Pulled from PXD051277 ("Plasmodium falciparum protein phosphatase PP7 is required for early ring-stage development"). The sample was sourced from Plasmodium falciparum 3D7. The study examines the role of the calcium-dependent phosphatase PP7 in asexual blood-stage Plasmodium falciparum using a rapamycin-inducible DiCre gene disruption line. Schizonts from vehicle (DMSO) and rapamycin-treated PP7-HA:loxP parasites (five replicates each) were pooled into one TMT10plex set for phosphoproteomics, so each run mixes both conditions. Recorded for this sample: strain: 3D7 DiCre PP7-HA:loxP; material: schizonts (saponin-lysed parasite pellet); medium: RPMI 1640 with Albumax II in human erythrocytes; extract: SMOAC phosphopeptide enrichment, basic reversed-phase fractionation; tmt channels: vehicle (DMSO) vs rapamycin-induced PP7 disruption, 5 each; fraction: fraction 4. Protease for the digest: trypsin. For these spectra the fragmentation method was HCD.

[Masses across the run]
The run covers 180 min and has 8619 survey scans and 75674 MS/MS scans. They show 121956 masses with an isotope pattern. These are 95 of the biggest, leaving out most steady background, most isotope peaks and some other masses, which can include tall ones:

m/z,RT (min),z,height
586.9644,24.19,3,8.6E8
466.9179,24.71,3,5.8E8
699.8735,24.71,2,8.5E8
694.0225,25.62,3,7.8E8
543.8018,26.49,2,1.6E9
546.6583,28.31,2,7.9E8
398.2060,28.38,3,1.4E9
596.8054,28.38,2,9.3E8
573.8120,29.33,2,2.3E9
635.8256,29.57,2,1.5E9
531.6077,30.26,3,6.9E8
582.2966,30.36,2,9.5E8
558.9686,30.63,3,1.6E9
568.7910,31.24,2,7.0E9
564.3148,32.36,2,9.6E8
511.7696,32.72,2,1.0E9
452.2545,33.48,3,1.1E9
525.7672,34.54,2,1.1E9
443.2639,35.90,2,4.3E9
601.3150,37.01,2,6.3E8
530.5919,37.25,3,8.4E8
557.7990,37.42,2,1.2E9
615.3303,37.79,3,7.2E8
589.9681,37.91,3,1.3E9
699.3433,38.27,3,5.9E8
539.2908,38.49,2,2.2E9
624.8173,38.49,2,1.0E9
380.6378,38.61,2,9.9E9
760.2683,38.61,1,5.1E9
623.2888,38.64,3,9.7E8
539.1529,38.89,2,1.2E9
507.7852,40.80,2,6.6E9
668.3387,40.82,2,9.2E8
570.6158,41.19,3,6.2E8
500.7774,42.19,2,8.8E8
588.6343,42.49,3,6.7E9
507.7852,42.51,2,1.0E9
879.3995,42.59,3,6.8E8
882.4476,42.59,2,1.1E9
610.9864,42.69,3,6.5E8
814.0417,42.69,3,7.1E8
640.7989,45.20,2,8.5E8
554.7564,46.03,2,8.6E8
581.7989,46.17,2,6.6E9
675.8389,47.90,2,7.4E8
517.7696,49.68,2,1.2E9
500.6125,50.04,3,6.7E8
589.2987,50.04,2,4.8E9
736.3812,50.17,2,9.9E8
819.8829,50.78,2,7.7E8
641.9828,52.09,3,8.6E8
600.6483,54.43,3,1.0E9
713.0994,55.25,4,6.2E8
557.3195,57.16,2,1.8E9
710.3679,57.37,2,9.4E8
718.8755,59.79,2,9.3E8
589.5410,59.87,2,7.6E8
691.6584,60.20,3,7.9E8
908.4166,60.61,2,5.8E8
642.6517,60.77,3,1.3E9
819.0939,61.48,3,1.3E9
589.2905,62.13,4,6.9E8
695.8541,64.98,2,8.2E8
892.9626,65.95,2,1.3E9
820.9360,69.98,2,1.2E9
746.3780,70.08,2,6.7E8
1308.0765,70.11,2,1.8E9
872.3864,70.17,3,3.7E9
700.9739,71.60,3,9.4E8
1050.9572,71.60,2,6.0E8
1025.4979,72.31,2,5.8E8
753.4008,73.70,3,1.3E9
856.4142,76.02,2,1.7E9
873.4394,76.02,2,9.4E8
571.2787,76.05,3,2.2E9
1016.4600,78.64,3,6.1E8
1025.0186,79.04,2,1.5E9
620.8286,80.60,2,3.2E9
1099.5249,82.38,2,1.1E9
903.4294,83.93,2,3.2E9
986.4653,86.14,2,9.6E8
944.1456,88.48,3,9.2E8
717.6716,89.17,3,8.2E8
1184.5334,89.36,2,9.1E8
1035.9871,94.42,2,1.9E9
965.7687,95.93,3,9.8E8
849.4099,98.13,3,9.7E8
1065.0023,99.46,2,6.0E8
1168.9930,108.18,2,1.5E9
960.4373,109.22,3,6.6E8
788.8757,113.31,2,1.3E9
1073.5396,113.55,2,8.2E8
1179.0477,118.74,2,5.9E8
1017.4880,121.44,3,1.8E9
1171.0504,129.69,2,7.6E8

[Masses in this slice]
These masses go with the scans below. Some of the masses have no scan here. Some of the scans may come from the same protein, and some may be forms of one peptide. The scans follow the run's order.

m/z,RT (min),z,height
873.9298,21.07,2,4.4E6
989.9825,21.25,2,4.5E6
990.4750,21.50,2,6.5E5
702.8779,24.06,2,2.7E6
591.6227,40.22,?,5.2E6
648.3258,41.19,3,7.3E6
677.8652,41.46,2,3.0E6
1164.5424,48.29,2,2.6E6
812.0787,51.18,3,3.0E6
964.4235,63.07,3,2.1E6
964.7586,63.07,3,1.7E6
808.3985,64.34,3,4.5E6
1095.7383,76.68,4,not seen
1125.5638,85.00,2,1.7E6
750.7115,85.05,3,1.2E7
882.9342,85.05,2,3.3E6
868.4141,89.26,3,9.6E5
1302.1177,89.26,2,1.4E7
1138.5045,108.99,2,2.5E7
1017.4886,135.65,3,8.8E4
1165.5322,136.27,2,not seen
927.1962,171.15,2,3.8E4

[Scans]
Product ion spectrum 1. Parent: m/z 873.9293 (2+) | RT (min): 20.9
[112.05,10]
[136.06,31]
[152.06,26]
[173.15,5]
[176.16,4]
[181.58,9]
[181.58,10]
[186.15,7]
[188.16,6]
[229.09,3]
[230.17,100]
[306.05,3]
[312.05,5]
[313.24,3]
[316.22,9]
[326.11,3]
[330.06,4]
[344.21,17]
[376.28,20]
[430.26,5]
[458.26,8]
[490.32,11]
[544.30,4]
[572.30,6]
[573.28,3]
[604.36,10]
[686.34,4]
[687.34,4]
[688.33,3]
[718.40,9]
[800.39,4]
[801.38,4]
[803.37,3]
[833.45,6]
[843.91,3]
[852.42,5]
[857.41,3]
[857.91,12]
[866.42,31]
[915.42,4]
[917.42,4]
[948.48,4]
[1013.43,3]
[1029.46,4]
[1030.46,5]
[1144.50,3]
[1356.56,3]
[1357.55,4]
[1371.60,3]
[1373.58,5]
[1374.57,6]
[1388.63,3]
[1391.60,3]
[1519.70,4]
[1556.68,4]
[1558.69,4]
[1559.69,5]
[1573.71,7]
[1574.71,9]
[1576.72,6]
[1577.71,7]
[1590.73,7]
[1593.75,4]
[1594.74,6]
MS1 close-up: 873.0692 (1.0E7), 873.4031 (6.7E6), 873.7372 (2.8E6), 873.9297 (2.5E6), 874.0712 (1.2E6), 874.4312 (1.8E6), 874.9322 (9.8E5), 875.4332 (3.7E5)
Peaks accounted for:
376.28: y1 +K[+229.1629]
490.32: y2 +N
604.36: y3 +N
718.40: y4 +N
344.21: b1 +[+229.1629]-N
458.26: b2 +N
572.30: b3 +N
686.34: b4 +N
800.39: b5 +N
1029.46: b7 +ND
316.22: a1
430.26: a2
544.30: a3
230.17: whole tag
Putative peptide: [+229.1629]-NNNNNNDNNNK[+229.1629]
Est. probability: 99%
Protein: Uncharacterized protein (PF3D7_1030300, Q8IJA2)

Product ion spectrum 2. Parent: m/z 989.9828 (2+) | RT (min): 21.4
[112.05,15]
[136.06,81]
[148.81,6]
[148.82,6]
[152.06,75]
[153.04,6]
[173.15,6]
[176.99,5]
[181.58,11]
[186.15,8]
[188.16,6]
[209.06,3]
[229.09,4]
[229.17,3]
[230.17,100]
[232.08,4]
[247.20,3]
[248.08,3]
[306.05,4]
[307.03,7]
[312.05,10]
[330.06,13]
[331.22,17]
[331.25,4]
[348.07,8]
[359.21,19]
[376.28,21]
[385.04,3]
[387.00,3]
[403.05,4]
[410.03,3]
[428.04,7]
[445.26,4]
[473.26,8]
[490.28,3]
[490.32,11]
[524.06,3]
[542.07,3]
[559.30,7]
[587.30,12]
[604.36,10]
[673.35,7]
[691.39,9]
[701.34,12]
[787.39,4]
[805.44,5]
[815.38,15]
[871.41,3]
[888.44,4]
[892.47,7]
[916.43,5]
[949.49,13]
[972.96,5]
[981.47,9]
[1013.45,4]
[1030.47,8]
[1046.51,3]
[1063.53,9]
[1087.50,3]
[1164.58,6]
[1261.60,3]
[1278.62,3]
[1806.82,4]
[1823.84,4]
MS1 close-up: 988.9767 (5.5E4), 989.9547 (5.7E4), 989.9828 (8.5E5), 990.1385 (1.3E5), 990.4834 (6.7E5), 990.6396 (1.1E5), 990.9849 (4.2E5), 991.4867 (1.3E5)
Peaks accounted for:
376.28: y1 +K[+229.1629]
490.32: y2 +N
604.36: y3 +N
691.39: y4 +S
805.44: y5 +N
892.47: y6 +S
949.49: y7 +G
1063.53: y8 +N
1164.58: y9 +T
1278.62: y10 +N
359.21: b1 +[+229.1629]-E
473.26: b2 +N
587.30: b3 +N
701.34: b4 +N
815.38: b5 +N
916.43: b6 +T
1030.47: b7 +N
1087.50: b8 +G
1046.51: y8-NH3
1261.60: y10-NH3
1013.45: b7-NH3
331.22: a1
445.26: a2
559.30: a3
673.35: a4
787.39: a5
888.44: a6
981.47: prec-NH3^2+
230.17: whole tag
Putative peptide: [+229.1629]-ENNNNTNGSNSNNK[+229.1629]
Est. probability: 99%
Protein: KHDC4/BBP-like KH-domain type I domain-containing protein (PF3D7_0510100, Q8I403)

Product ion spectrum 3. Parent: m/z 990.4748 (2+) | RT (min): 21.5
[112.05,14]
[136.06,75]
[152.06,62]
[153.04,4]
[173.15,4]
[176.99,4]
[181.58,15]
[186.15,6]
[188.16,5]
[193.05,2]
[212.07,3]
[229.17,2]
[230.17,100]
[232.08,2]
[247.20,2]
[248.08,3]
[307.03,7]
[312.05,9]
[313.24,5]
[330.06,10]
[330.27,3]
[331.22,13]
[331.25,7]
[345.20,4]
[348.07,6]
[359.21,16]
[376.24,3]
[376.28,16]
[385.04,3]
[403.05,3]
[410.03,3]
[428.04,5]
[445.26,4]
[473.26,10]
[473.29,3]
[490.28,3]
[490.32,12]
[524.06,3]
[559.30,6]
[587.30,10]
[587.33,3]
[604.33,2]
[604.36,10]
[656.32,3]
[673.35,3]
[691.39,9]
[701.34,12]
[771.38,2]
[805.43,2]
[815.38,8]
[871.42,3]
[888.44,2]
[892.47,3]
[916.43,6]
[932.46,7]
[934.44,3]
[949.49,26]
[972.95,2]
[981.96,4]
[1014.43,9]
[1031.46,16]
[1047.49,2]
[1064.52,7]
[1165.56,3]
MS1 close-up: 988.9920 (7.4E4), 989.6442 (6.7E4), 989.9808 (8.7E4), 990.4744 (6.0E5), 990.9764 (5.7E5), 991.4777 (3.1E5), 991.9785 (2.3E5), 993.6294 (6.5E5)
Compared with scan 2, the neutral mass is about 0.98 Da heavier. Shared peaks include scan 2's b6, y1, y2, y3, y4, y5, y6 and y7. Moved by the same mass: scan 2's b7 to 1031.46, y8 to 1064.52, y9 to 1165.56.
Peaks accounted for:
376.28: y1 +K[+229.1629]
490.32: y2 +N
604.36: y3 +N
691.39: y4 +S
805.43: y5 +N
892.47: y6 +S
949.49: y7 +G
1064.52: y8 +N[+0.9840]
1165.56: y9 +T
359.21: b1 +[+229.1629]-E
473.26: b2 +N
587.30: b3 +N
701.34: b4 +N
815.38: b5 +N
916.43: b6 +T
1031.46: b7 +N[+0.9840]
473.29: y2-NH3
587.33: y3-NH3
932.46: y7-NH3
1047.49: y8-NH3
1014.43: b7-NH3
331.22: a1
445.26: a2
559.30: a3
673.35: a4
888.44: a6
981.96: prec-NH3^2+
230.17: whole tag
Putative peptide: [+229.1629]-ENNNNTN[+0.9840]GSNSNNK[+229.1629]
Est. probability: 99%
Protein: KHDC4/BBP-like KH-domain type I domain-containing protein (PF3D7_0510100, Q8I403)

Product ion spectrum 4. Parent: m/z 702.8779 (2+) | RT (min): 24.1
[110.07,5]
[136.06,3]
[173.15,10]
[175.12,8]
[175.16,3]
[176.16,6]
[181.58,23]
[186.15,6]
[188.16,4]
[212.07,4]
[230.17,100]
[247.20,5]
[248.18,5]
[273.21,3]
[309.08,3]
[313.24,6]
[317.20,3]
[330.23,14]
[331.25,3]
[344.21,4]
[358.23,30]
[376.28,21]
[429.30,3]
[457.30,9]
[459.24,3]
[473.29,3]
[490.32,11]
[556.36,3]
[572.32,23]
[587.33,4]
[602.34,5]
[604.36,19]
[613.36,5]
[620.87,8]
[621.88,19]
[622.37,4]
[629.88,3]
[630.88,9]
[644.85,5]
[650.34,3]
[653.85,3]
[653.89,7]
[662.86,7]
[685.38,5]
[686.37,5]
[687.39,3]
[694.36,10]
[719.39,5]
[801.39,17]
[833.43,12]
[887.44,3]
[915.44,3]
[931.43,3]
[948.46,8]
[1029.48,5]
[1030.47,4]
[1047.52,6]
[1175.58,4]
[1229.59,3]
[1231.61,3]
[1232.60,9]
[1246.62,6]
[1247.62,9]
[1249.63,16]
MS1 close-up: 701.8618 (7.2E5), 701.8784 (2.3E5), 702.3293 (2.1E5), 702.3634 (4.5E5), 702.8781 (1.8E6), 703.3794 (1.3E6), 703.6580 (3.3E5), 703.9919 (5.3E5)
Peaks accounted for:
376.28: y1 +K[+229.1629]
490.32: y2 +N
604.36: y3 +N
719.39: y4 +D
833.43: y5 +N
948.46: y6 +D
1047.52: y7 +V
358.23: b1 +[+229.1629]-Q
457.30: b2 +V
572.32: b3 +D
686.37: b4 +N
801.39: b5 +D
915.44: b6 +N
1029.48: b7 +N
473.29: y2-NH3
587.33: y3-NH3
931.43: y6-NH3
330.23: a1
429.30: a2
887.44: a6
694.36: prec-NH3^2+
230.17: whole tag
Putative peptide: [+229.1629]-QVDNDNNK[+229.1629]
Est. probability: 99%
Protein: KHDC4/BBP-like KH-domain type I domain-containing protein (PF3D7_0510100, Q8I403)

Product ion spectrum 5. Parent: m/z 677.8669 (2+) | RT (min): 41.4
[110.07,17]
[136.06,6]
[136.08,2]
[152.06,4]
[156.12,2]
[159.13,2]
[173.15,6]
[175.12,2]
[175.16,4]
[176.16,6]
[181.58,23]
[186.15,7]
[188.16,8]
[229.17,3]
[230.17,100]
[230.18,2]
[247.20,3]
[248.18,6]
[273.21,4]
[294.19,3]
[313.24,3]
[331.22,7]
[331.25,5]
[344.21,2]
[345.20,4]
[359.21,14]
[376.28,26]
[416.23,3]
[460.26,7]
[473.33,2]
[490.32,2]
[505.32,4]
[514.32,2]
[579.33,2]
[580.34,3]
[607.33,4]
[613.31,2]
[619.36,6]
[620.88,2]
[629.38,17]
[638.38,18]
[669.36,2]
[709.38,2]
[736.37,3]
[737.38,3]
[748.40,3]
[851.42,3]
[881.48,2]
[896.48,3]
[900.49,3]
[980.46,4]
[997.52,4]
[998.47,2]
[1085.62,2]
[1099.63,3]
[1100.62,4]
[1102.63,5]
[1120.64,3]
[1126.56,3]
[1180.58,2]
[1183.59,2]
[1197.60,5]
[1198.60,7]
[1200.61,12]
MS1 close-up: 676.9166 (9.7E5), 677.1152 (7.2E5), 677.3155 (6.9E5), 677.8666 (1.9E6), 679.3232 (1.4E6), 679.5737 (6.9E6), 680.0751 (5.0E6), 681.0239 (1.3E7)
Peaks accounted for:
376.28: y1 +K[+229.1629]
505.32: y2 +E
619.36: y3 +N
748.40: y4 +E
359.21: b1 +[+229.1629]-E
460.26: b2 +T
607.33: b3 +F
736.37: b4 +E
331.22: a1
579.33: a3
230.17: whole tag
Putative peptide: [+229.1629]-ETFENEK[+229.1629]
Est. probability: 99%
Protein: Plasmodium RESA N-terminal domain-containing protein (PF3D7_0532300, Q8I3F1)

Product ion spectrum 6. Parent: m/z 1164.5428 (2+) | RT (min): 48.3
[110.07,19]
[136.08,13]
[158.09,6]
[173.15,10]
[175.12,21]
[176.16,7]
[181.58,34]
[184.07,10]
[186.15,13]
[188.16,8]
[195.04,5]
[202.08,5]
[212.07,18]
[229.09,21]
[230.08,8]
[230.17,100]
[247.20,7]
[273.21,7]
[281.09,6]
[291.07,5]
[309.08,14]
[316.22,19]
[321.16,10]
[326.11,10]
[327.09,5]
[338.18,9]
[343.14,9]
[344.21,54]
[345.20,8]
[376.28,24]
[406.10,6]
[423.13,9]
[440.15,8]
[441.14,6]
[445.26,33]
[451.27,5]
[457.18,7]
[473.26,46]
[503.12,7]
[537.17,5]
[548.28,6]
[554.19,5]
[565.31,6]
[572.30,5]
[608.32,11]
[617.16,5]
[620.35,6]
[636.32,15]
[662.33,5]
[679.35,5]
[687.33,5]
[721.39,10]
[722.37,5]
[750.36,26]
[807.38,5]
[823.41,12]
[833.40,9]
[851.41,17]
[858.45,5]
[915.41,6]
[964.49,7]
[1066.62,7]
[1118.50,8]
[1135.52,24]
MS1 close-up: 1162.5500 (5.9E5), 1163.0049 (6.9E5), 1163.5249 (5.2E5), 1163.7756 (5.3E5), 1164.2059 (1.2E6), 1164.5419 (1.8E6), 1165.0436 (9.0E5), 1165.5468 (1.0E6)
Peaks accounted for:
175.12: y1 +R
338.18: y2 +Y
451.27: y3 +I
565.31: y4 +N
679.35: y5 +N
1135.52: y9
344.21: b1 +[+229.1629]-N
473.26: b2 +E
636.32: b3 +Y
750.36: b4 +N
851.41: b5 +T
964.49: b6 +I
158.09: y1-NH3
321.16: y2-NH3
548.28: y4-NH3
662.33: y5-NH3
1118.50: y9-NH3
833.40: b5-H2O
316.22: a1
445.26: a2
608.32: a3
722.37: a4
823.41: a5
202.08: internal ND-CO
229.09: internal NN
230.08: internal ND
343.14: internal NNN
457.18: internal NNNN
136.08: imm(Y)
230.17: whole tag
Putative peptide: [+229.1629]-NEYNTINDNNNNNNIYR
Est. probability: 99%
Protein: KHDC4/BBP-like KH-domain type I domain-containing protein (PF3D7_0510100, Q8I403)

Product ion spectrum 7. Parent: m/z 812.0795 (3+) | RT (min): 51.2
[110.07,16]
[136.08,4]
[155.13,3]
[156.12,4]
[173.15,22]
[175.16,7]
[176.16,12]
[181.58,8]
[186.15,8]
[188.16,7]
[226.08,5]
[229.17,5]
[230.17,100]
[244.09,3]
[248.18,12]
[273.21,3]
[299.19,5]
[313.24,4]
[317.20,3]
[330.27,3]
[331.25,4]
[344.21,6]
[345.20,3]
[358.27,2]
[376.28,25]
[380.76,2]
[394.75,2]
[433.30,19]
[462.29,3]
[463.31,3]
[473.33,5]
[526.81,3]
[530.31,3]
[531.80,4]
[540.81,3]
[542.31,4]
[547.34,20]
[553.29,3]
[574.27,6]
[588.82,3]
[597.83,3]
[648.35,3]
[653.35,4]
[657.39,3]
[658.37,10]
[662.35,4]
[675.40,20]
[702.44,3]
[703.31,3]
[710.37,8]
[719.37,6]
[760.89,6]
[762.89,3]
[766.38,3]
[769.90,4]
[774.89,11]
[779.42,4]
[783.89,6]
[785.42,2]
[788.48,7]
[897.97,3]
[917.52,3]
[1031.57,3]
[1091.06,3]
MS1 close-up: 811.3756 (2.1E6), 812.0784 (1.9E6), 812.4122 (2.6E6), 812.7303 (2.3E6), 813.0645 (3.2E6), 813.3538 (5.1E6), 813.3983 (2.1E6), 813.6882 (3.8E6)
Peaks accounted for:
376.28: y1 +K[+229.1629]
433.30: y2 +G
547.34: y3 +N
675.40: y4 +Q
788.48: y5 +I
917.52: y6 +E
1031.57: y7 +N
358.27: y1-H2O
530.31: y3-NH3
657.39: y4-H2O
658.37: y4-NH3
531.80: b5-H3PO4^2+
588.82: b6-H3PO4^2+
653.35: b7-H3PO4^2+
710.37: b8-H3PO4^2+
774.89: b9-H3PO4^2+
779.42: prec-H3PO4^3+
136.08: imm(Y)
230.17: whole tag
Putative peptide: [+229.1629]-S[+79.9663]NK[+229.1629]YENENEIQNGK[+229.1629]
Est. probability: 99%
Protein: KHDC4/BBP-like KH-domain type I domain-containing protein (PF3D7_0510100, Q8I403)

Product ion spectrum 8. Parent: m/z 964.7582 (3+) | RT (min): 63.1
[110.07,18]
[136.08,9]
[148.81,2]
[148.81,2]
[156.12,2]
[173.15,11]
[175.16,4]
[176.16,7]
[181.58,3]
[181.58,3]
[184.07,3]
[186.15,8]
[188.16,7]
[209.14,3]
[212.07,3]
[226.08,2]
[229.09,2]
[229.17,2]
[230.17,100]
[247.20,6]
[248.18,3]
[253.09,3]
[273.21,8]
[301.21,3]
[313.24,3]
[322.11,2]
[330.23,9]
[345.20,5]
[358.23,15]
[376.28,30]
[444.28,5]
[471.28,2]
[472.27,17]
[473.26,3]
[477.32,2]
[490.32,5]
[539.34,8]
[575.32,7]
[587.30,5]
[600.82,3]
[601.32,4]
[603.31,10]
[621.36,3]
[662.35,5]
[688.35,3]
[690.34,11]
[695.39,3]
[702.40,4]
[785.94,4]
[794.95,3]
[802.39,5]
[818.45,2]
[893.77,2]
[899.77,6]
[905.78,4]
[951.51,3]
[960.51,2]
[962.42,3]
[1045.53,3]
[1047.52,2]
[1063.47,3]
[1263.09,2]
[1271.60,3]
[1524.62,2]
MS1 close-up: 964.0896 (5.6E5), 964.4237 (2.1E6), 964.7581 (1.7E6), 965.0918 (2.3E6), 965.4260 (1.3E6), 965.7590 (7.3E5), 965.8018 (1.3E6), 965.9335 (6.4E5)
Peaks accounted for:
376.28: y1 +K[+229.1629]
539.34: y2 +Y
702.40: y3 +Y
600.82: y7^2+
358.23: b1 +[+229.1629]-Q
472.27: b2 +N
603.31: b3 +M
690.34: b4 +S
330.23: a1
444.28: a2
575.32: a3
662.35: a4
136.08: imm(Y)
230.17: whole tag
601.32: y7^2+ isotope
Putative peptide: [+229.1629]-QNMSPS[+79.9663]NNS[+79.9663]LNDRNNNYYK[+229.1629] picked at isotope +1
Est. probability: 70%
Alternatives: [+229.1629]-QNMS[+79.9663]PSNNS[+79.9663]LNDRNNNYYK[+229.1629] picked at isotope +1 10%; [+229.1629]-QNMS[+79.9663]PS[+79.9663]NNSLNDRNNNYYK[+229.1629] picked at isotope +1 5%
Localization is not certain.
Protein: KHDC4/BBP-like KH-domain type I domain-containing protein (PF3D7_0510100, Q8I403)

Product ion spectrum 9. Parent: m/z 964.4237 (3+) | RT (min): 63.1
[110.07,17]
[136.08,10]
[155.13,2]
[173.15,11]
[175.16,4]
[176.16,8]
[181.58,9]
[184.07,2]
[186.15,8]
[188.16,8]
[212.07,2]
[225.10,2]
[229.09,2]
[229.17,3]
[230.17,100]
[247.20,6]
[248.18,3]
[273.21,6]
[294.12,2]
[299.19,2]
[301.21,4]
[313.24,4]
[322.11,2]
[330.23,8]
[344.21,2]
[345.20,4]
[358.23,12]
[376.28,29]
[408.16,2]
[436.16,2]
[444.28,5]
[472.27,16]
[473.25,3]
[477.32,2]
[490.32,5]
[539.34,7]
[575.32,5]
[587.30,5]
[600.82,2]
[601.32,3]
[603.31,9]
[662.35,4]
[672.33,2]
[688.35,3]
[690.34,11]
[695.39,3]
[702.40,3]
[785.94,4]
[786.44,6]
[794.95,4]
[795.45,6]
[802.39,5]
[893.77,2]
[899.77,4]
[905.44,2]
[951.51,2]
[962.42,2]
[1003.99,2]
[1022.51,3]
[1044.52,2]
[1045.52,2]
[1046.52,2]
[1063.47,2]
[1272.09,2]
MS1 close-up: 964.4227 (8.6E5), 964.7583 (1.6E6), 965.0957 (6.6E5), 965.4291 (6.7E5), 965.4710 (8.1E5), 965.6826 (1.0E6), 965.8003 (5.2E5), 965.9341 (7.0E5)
Peaks accounted for:
376.28: y1 +K[+229.1629]
539.34: y2 +Y
702.40: y3 +Y
600.82: y7^2+
358.23: b1 +[+229.1629]-Q
472.27: b2 +N
603.31: b3 +M
690.34: b4 +S
672.33: b4-H2O
330.23: a1
444.28: a2
575.32: a3
662.35: a4
136.08: imm(Y)
230.17: whole tag
601.32: y7^2+ isotope
Putative peptide: [+229.1629]-QNMSPS[+79.9663]NNS[+79.9663]LNDRNNNYYK[+229.1629]
Est. probability: 75%
Alternatives: [+229.1629]-QNMS[+79.9663]PSNNS[+79.9663]LNDRNNNYYK[+229.1629] 15%; [+229.1629]-QNMS[+79.9663]PS[+79.9663]NNSLNDRNNNYYK[+229.1629] 10%
Localization is not certain.
Protein: KHDC4/BBP-like KH-domain type I domain-containing protein (PF3D7_0510100, Q8I403)

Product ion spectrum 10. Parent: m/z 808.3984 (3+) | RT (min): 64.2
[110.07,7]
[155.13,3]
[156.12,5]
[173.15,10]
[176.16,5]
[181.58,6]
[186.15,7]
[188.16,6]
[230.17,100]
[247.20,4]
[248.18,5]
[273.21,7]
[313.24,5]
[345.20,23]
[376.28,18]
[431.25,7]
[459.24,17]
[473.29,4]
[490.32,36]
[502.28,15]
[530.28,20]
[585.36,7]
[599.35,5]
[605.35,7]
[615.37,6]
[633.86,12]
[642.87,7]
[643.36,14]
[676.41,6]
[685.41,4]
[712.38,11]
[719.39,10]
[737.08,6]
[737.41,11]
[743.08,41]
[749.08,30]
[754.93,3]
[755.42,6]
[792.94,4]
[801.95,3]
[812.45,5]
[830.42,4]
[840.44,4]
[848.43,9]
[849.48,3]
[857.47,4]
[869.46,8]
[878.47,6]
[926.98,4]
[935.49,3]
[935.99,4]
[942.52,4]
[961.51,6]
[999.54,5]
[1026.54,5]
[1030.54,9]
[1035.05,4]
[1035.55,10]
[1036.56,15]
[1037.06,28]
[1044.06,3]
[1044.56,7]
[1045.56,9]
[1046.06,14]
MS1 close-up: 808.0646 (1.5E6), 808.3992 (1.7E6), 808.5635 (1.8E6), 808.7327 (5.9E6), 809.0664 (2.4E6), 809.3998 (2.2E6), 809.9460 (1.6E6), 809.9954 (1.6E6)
Peaks accounted for:
376.28: y1 +K[+229.1629]
490.32: y2 +N
605.35: y3 +D
719.39: y4 +N
848.43: y5 +E
961.51: y6 +I
345.20: b1 +[+229.1629]-D
459.24: b2 +N
530.28: b3 +A
643.36: b4 +L
473.29: y2-NH3
830.42: y5-H2O
1030.54: y7-H3PO4
712.38: b5-H3PO4
840.44: b6-H3PO4
599.35: b7-H3PO4^2+
431.25: a2
502.28: a3
615.37: a4
230.17: whole tag
Putative peptide: [+229.1629]-DNALS[+79.9663]QK[+229.1629]S[+79.9663]IENDNK[+229.1629]
Est. probability: 99%
Protein: KHDC4/BBP-like KH-domain type I domain-containing protein (PF3D7_0510100, Q8I403)

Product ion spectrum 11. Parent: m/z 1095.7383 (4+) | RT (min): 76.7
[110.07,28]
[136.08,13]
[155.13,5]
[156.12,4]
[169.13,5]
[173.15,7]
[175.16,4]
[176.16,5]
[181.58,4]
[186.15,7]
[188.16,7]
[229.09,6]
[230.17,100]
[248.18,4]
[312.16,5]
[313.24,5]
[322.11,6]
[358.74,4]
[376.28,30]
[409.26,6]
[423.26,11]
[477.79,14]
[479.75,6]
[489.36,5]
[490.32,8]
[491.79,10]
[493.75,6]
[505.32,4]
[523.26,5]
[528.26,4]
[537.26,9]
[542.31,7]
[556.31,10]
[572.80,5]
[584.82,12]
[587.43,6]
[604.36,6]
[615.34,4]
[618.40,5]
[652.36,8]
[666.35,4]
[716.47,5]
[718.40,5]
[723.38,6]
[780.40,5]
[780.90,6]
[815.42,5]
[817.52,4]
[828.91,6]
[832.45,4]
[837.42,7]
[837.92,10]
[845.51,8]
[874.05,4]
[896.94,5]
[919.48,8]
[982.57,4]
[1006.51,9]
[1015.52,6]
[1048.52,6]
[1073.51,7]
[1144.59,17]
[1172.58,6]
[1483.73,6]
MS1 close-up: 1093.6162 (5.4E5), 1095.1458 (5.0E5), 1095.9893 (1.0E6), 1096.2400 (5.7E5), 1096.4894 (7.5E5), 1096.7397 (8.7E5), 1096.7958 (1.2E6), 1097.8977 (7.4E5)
Peaks accounted for:
376.28: y1 +K[+229.1629]
490.32: y2 +N
604.36: y3 +N
718.40: y4 +N
832.45: y5 +N
919.48: y6 +S
1048.52: y7 +E
587.43: b1 +[+229.1629]-K[+229.1629]
716.47: b2 +E
358.74: b2^2+
845.51: b3 +E
423.26: b3^2+
982.57: b4 +H
491.79: b4^2+
556.31: b5^2+ +E
584.82: b6^2+ +G
666.35: b7^2+ +Y
723.38: b8^2+ +N
780.40: b9^2+ +N
837.42: b10^2+ +N
815.42: y5-NH3
1144.59: y8-NH3
572.80: y8-NH3^2+
828.91: b10-NH3^2+
817.52: a3
229.09: internal NN
110.07: imm(H)
136.08: imm(Y)
230.17: whole tag
780.90: b9^2+ isotope
837.92: b10^2+ isotope
Putative peptide: [+229.1629]-K[+229.1629]EEHEGYNNNY[+79.9663]IDNDYNDHSDNIESNNNNK[+229.1629]
Est. probability: 40%
Alternatives: [+229.1629]-K[+229.1629]EEHEGYNNNYIDNDY[+79.9663]NDHSDNIESNNNNK[+229.1629] 35%; [+229.1629]-K[+229.1629]EEHEGYNNNYIDNDYNDHS[+79.9663]DNIESNNNNK[+229.1629] 25%
Localization is not certain.
Protein: KHDC4/BBP-like KH-domain type I domain-containing protein (PF3D7_0510100, Q8I403)

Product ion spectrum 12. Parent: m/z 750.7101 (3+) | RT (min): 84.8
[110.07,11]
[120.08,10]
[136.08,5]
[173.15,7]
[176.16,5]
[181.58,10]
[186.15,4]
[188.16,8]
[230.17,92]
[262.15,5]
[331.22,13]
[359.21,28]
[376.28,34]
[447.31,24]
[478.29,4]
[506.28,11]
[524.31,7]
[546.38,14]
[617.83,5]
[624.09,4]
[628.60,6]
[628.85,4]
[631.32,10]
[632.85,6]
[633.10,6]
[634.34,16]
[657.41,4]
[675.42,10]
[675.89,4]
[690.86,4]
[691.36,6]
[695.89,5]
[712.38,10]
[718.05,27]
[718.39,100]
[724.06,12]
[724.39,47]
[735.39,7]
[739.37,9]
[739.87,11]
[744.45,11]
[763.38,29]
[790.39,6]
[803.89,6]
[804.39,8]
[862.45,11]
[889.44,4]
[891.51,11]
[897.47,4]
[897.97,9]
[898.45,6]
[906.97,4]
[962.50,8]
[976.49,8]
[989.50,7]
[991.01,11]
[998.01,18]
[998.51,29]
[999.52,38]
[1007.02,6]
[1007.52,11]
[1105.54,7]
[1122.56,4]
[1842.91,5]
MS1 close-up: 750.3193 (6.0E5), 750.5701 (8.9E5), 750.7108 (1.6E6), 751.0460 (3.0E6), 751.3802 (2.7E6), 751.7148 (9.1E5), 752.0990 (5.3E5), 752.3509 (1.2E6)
Peaks accounted for:
376.28: y1 +K[+229.1629]
447.31: y2 +A
546.38: y3 +V
675.42: y4 +E
359.21: b1 +[+229.1629]-E
506.28: b2 +F
634.34: b3 +Q
763.38: b4 +E
862.45: b5 +V
976.49: b6 +N
1105.54: b7 +E
631.32: b8^2+ +R
657.41: y4-H2O
744.45: y5-H3PO4
891.51: y6-H3PO4
524.31: y7-H3PO4^2+
897.47: y13-H3PO4^2+
739.37: b10-H3PO4^2+
803.89: b11-H3PO4^2+
331.22: a1
478.29: a2
735.39: a4
718.05: prec-H3PO4^3+
120.08: imm(F)
230.17: whole tag
739.87: b10-H3PO4^2+ isotope
804.39: b11-H3PO4^2+ isotope
897.97: y13-H3PO4^2+ isotope
Putative peptide: [+229.1629]-EFQEVNERFS[+79.9663]EVAK[+229.1629]
Est. probability: 99%
Protein: Plasmodium RESA N-terminal domain-containing protein (PF3D7_0532300, Q8I3F1)

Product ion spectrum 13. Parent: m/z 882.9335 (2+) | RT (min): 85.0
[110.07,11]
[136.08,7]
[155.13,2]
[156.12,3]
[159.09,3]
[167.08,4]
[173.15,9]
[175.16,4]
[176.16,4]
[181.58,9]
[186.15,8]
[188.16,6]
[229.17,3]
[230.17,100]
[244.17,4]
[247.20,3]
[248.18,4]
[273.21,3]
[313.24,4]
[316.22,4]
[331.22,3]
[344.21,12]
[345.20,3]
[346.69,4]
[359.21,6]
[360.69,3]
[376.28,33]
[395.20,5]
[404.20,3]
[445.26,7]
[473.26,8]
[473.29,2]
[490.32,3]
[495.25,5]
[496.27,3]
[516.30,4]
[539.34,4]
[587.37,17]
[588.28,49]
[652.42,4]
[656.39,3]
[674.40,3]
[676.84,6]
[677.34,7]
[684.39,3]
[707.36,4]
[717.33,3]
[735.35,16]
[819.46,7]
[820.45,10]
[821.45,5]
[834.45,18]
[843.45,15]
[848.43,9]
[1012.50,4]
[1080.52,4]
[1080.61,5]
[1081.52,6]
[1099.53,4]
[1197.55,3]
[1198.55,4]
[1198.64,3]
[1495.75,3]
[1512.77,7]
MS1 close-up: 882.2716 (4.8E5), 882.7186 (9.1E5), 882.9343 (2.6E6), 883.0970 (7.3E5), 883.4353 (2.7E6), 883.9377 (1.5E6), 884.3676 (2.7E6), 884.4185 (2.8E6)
Peaks accounted for:
376.28: y1 +K[+229.1629]
490.32: y2 +N
587.37: y3 +P
344.21: b1 +[+229.1629]-N
473.26: b2 +E
588.28: b3 +D
735.35: b4 +F
848.43: b5 +I
473.29: y2-NH3
656.39: y4-H3PO4
819.46: y5-H3PO4
1012.50: y6-H2O
1080.52: b7-H3PO4
316.22: a1
445.26: a2
707.36: a4
136.08: imm(Y)
230.17: whole tag
Putative peptide: [+229.1629]-NEDFIYS[+79.9663]PNK[+229.1629]
Est. probability: 99%
Protein: KHDC4/BBP-like KH-domain type I domain-containing protein (PF3D7_0510100, Q8I403)

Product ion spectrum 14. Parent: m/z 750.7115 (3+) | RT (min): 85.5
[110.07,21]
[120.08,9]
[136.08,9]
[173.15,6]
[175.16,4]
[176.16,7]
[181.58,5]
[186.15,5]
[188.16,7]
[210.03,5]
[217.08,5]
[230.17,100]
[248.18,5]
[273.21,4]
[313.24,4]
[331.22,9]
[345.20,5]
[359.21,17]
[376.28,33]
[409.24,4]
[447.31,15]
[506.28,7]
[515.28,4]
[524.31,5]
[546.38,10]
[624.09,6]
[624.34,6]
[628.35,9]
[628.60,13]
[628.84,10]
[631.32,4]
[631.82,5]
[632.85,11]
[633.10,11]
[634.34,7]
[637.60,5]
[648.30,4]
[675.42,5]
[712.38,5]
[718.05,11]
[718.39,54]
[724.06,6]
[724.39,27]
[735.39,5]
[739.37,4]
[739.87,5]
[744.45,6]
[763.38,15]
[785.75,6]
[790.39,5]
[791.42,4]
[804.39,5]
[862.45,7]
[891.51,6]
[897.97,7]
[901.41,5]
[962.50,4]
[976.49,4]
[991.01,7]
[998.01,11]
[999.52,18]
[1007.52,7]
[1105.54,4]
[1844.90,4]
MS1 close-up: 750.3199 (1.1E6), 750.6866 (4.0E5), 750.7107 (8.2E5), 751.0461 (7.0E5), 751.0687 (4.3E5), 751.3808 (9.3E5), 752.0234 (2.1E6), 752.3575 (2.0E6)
The same precursor as scan 12. Shared peaks include scan 12's b5, b6, b7, b8^2+, y1, y2, y3 and y4.
Peaks accounted for:
376.28: y1 +K[+229.1629]
447.31: y2 +A
546.38: y3 +V
675.42: y4 +E
359.21: b1 +[+229.1629]-E
506.28: b2 +F
634.34: b3 +Q
763.38: b4 +E
862.45: b5 +V
976.49: b6 +N
1105.54: b7 +E
631.32: b8^2+ +R
744.45: y5-H3PO4
891.51: y6-H3PO4
524.31: y7-H3PO4^2+
739.37: b10-H3PO4^2+
331.22: a1
735.39: a4
718.05: prec-H3PO4^3+
120.08: imm(F)
230.17: whole tag
631.82: b8^2+ isotope
739.87: b10-H3PO4^2+ isotope
Putative peptide: [+229.1629]-EFQEVNERFS[+79.9663]EVAK[+229.1629]
Est. probability: 99%
Protein: Plasmodium RESA N-terminal domain-containing protein (PF3D7_0532300, Q8I3F1)

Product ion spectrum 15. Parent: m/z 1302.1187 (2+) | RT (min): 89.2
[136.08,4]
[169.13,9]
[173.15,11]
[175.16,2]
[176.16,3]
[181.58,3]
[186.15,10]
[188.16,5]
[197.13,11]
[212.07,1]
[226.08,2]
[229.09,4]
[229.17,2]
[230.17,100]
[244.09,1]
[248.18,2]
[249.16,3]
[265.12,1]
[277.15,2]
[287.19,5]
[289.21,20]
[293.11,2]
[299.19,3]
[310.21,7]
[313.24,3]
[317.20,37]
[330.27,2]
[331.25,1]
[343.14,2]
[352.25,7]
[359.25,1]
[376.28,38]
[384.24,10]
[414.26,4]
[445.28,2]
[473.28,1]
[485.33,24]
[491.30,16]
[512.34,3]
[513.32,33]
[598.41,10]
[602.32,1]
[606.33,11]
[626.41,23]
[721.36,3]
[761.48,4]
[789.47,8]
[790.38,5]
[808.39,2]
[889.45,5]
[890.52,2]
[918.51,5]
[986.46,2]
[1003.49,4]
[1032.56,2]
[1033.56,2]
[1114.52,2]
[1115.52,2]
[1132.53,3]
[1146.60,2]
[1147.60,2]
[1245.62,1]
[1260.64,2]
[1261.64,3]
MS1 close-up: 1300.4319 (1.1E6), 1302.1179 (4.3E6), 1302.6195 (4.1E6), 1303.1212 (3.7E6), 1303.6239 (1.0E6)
Peaks accounted for:
376.28: y1 +K[+229.1629]
491.30: y2 +D
606.33: y3 +D
721.36: y4 +D
317.20: b1 +[+229.1629]-S
414.26: b2 +P
513.32: b3 +V
626.41: b4 +L
789.47: b5 +Y
918.51: b6 +E
1032.56: b7 +N
1146.60: b8 +N
1260.64: b9 +N
359.25: y1-NH3
790.38: y5-H3PO4
889.45: y6-H3PO4
1003.49: y7-H3PO4
1132.53: y8-H3PO4
1245.62: y9-H3PO4
289.21: a1
485.33: a3
598.41: a4
761.48: a5
890.52: a6
169.13: internal PV-CO
197.13: internal PV
226.08: internal EN-H2O
229.09: internal NN
244.09: internal EN
249.16: internal LY-CO
265.12: internal YE-CO
277.15: internal LY
293.11: internal YE
310.21: internal PVL
343.14: internal NNN
473.28: internal PVLY
602.32: internal PVLYE
136.08: imm(Y)
230.17: whole tag
1033.56: b7 isotope
1147.60: b8 isotope
1261.64: b9 isotope
Putative peptide: [+229.1629]-SPVLYENNNIENVS[+79.9663]DDDK[+229.1629]
Est. probability: 99%
Protein: KHDC4/BBP-like KH-domain type I domain-containing protein (PF3D7_0510100, Q8I403)

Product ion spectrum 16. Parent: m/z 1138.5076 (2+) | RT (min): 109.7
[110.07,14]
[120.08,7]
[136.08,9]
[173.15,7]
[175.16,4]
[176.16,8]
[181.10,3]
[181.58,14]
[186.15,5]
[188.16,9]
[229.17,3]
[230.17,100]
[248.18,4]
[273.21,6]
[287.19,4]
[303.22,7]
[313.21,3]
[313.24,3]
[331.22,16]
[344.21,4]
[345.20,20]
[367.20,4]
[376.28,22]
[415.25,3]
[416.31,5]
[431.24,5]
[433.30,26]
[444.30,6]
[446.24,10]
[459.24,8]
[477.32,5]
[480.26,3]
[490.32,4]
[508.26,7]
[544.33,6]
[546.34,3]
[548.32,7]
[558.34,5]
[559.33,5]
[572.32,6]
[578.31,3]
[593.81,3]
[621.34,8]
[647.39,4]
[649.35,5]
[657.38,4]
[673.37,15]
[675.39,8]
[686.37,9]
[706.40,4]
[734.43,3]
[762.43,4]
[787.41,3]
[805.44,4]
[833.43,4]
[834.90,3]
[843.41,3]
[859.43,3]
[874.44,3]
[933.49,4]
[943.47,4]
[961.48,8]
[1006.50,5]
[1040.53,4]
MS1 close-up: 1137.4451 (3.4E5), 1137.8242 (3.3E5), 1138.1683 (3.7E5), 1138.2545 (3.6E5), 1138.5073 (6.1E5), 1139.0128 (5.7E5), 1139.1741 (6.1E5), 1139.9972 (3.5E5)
Peaks accounted for:
376.28: y1 +K[+229.1629]
477.32: y2 +T
331.22: b1 +[+229.1629]-T
444.30: b2 +I
558.34: b3 +N
673.37: b4 +D
787.41: b5 +N
874.44: b6 +S
961.48: b7 +S
546.34: y3-H3PO4
675.39: y4-H3PO4
943.47: b7-H2O
303.22: a1
416.31: a2
933.49: a7
120.08: imm(F)
230.17: whole tag
Putative peptide: [+229.1629]-TINDNSSLFS[+79.9663]DES[+79.9663]TK[+229.1629]
Est. probability: 75%
Alternatives: [+229.1629]-TINDNSS[+79.9663]LFSDES[+79.9663]TK[+229.1629] 15%
Localization is not certain.
Protein: Uncharacterized protein (PF3D7_1030300, Q8IJA2)

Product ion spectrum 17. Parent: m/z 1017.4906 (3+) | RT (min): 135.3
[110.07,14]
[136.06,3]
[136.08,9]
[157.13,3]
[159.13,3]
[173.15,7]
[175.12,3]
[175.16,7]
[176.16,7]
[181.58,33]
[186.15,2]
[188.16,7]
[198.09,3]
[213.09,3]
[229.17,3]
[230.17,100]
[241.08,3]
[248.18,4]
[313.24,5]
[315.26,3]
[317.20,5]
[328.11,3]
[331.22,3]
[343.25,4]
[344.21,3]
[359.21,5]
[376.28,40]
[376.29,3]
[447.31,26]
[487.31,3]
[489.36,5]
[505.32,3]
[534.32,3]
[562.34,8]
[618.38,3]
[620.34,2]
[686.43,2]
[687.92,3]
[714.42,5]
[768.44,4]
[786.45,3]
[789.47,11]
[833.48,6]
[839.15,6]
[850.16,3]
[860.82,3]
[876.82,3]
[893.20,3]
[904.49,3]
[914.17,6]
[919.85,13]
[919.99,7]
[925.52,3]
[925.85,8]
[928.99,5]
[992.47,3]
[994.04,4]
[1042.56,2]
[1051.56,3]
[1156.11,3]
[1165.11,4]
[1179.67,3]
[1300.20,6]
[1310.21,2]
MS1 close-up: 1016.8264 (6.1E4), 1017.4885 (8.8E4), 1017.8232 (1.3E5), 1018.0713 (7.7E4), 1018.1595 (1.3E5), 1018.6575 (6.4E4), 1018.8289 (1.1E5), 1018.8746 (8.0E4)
Peaks accounted for: none made
Putative peptide: unidentified

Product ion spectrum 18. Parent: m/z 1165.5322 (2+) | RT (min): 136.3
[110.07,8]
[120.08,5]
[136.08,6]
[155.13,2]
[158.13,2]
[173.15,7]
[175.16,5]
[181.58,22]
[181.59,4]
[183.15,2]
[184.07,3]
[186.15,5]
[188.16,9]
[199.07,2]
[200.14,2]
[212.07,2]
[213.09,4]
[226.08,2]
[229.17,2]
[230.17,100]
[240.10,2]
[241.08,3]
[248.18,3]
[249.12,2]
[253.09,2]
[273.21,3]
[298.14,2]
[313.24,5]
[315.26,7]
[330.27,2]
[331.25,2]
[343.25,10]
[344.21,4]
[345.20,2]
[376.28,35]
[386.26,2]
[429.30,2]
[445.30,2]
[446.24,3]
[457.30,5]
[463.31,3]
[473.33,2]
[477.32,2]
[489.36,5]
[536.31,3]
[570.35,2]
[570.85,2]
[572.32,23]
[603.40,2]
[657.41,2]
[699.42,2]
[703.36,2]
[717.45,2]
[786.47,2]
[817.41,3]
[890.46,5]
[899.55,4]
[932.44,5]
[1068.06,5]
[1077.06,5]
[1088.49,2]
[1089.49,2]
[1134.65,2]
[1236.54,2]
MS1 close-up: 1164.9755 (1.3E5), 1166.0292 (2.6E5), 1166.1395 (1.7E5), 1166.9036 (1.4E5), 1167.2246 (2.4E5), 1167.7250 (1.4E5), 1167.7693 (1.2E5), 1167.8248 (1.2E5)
Peaks accounted for:
376.28: y1 +K[+229.1629]
489.36: y2 +L
603.40: y3 +N
717.45: y4 +N
343.25: b1 +[+229.1629]-L
457.30: b2 +N
572.32: b3 +D
703.36: b4 +M
817.41: b5 +N
932.44: b6 +D
786.47: y5-H3PO4
899.55: y6-H3PO4
1088.49: b8-H3PO4
315.26: a1
429.30: a2
120.08: imm(F)
230.17: whole tag
1089.49: b8-H3PO4 isotope
Putative peptide: [+229.1629]-LNDMNDS[+79.9663]SFLS[+79.9663]NNLK[+229.1629]
Est. probability: 60%
Alternatives: [+229.1629]-LNDMNDSS[+79.9663]FLS[+79.9663]NNLK[+229.1629] 40%
Localization is not certain.
Protein: KHDC4/BBP-like KH-domain type I domain-containing protein (PF3D7_0510100, Q8I403)

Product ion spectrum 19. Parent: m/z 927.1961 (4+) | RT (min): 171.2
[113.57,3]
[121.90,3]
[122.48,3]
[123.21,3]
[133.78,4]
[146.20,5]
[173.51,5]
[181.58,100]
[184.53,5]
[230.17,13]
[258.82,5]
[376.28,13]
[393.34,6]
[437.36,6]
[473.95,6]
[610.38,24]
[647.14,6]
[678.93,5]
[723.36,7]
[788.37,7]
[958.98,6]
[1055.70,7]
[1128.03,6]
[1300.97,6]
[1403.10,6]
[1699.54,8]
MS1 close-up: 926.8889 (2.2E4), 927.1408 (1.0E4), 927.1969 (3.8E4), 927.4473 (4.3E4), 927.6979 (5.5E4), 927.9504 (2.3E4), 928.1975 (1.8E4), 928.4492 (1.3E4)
Peaks accounted for: none made
Putative peptide: none found

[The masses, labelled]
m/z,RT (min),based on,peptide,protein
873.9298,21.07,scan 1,[+229.1629]-NNNNNNDNNNK[+229.1629],Uncharacterized protein (Q8IJA2)
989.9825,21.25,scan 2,[+229.1629]-ENNNNTNGSNSNNK[+229.1629],KHDC4/BBP-like KH-domain type I domain-containing protein (Q8I403)
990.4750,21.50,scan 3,[+229.1629]-ENNNNTN[+0.9840]GSNSNNK[+229.1629],KHDC4/BBP-like KH-domain type I domain-containing protein (Q8I403)
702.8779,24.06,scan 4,[+229.1629]-QVDNDNNK[+229.1629],KHDC4/BBP-like KH-domain type I domain-containing protein (Q8I403)
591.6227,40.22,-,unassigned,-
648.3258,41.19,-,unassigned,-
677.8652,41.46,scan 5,[+229.1629]-ETFENEK[+229.1629],Plasmodium RESA N-terminal domain-containing protein (Q8I3F1)
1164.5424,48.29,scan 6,[+229.1629]-NEYNTINDNNNNNNIYR,KHDC4/BBP-like KH-domain type I domain-containing protein (Q8I403)
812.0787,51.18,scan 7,[+229.1629]-S[+79.9663]NK[+229.1629]YENENEIQNGK[+229.1629],KHDC4/BBP-like KH-domain type I domain-containing protein (Q8I403)
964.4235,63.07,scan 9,[+229.1629]-QNMSPS[+79.9663]NNS[+79.9663]LNDRNNNYYK[+229.1629] (site uncertain),KHDC4/BBP-like KH-domain type I domain-containing protein (Q8I403)
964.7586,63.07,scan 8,[+229.1629]-QNMSPS[+79.9663]NNS[+79.9663]LNDRNNNYYK[+229.1629] picked at isotope +1 (site uncertain),KHDC4/BBP-like KH-domain type I domain-containing protein (Q8I403)
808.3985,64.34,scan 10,[+229.1629]-DNALS[+79.9663]QK[+229.1629]S[+79.9663]IENDNK[+229.1629],KHDC4/BBP-like KH-domain type I domain-containing protein (Q8I403)
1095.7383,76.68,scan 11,[+229.1629]-K[+229.1629]EEHEGYNNNY[+79.9663]IDNDYNDHSDNIESNNNNK[+229.1629] (site uncertain),KHDC4/BBP-like KH-domain type I domain-containing protein (Q8I403)
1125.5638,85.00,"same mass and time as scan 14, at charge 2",[+229.1629]-EFQEVNERFS[+79.9663]EVAK[+229.1629],Plasmodium RESA N-terminal domain-containing protein (Q8I3F1)
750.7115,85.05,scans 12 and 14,[+229.1629]-EFQEVNERFS[+79.9663]EVAK[+229.1629],Plasmodium RESA N-terminal domain-containing protein (Q8I3F1)
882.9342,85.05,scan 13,[+229.1629]-NEDFIYS[+79.9663]PNK[+229.1629],KHDC4/BBP-like KH-domain type I domain-containing protein (Q8I403)
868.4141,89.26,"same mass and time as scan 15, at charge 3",[+229.1629]-SPVLYENNNIENVS[+79.9663]DDDK[+229.1629],KHDC4/BBP-like KH-domain type I domain-containing protein (Q8I403)
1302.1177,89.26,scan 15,[+229.1629]-SPVLYENNNIENVS[+79.9663]DDDK[+229.1629],KHDC4/BBP-like KH-domain type I domain-containing protein (Q8I403)
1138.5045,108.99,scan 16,[+229.1629]-TINDNSSLFS[+79.9663]DES[+79.9663]TK[+229.1629] (site uncertain),Uncharacterized protein (Q8IJA2)
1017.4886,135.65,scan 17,unassigned,-
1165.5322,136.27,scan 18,[+229.1629]-LNDMNDS[+79.9663]SFLS[+79.9663]NNLK[+229.1629] (site uncertain),KHDC4/BBP-like KH-domain type I domain-containing protein (Q8I403)
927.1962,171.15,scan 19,unassigned,-

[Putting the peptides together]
- Scans 1 and 16: 2 peptides of Uncharacterized protein (PF3D7_1030300, Q8IJA2). These scans cover residues 346-360 and 977-987 of its 1111 residues.
- Scans 2, 3, 4, 6, 7, 8, 9, 10, 11, 13, 15 and 18: 10 peptides of KHDC4/BBP-like KH-domain type I domain-containing protein (PF3D7_0510100, Q8I403). These scans cover residues 363-377, 470-483, 751-780, 835-848, 1015-1028, 1297-1314, 1351-1360, 1553-1560, 1837-1855 and 2017-2033 of its 2535 residues.
- Scans 5, 12 and 14: 2 peptides of Plasmodium RESA N-terminal domain-containing protein (PF3D7_0532300, Q8I3F1). These scans cover residues 201-207 and 450-463 of its 509 residues.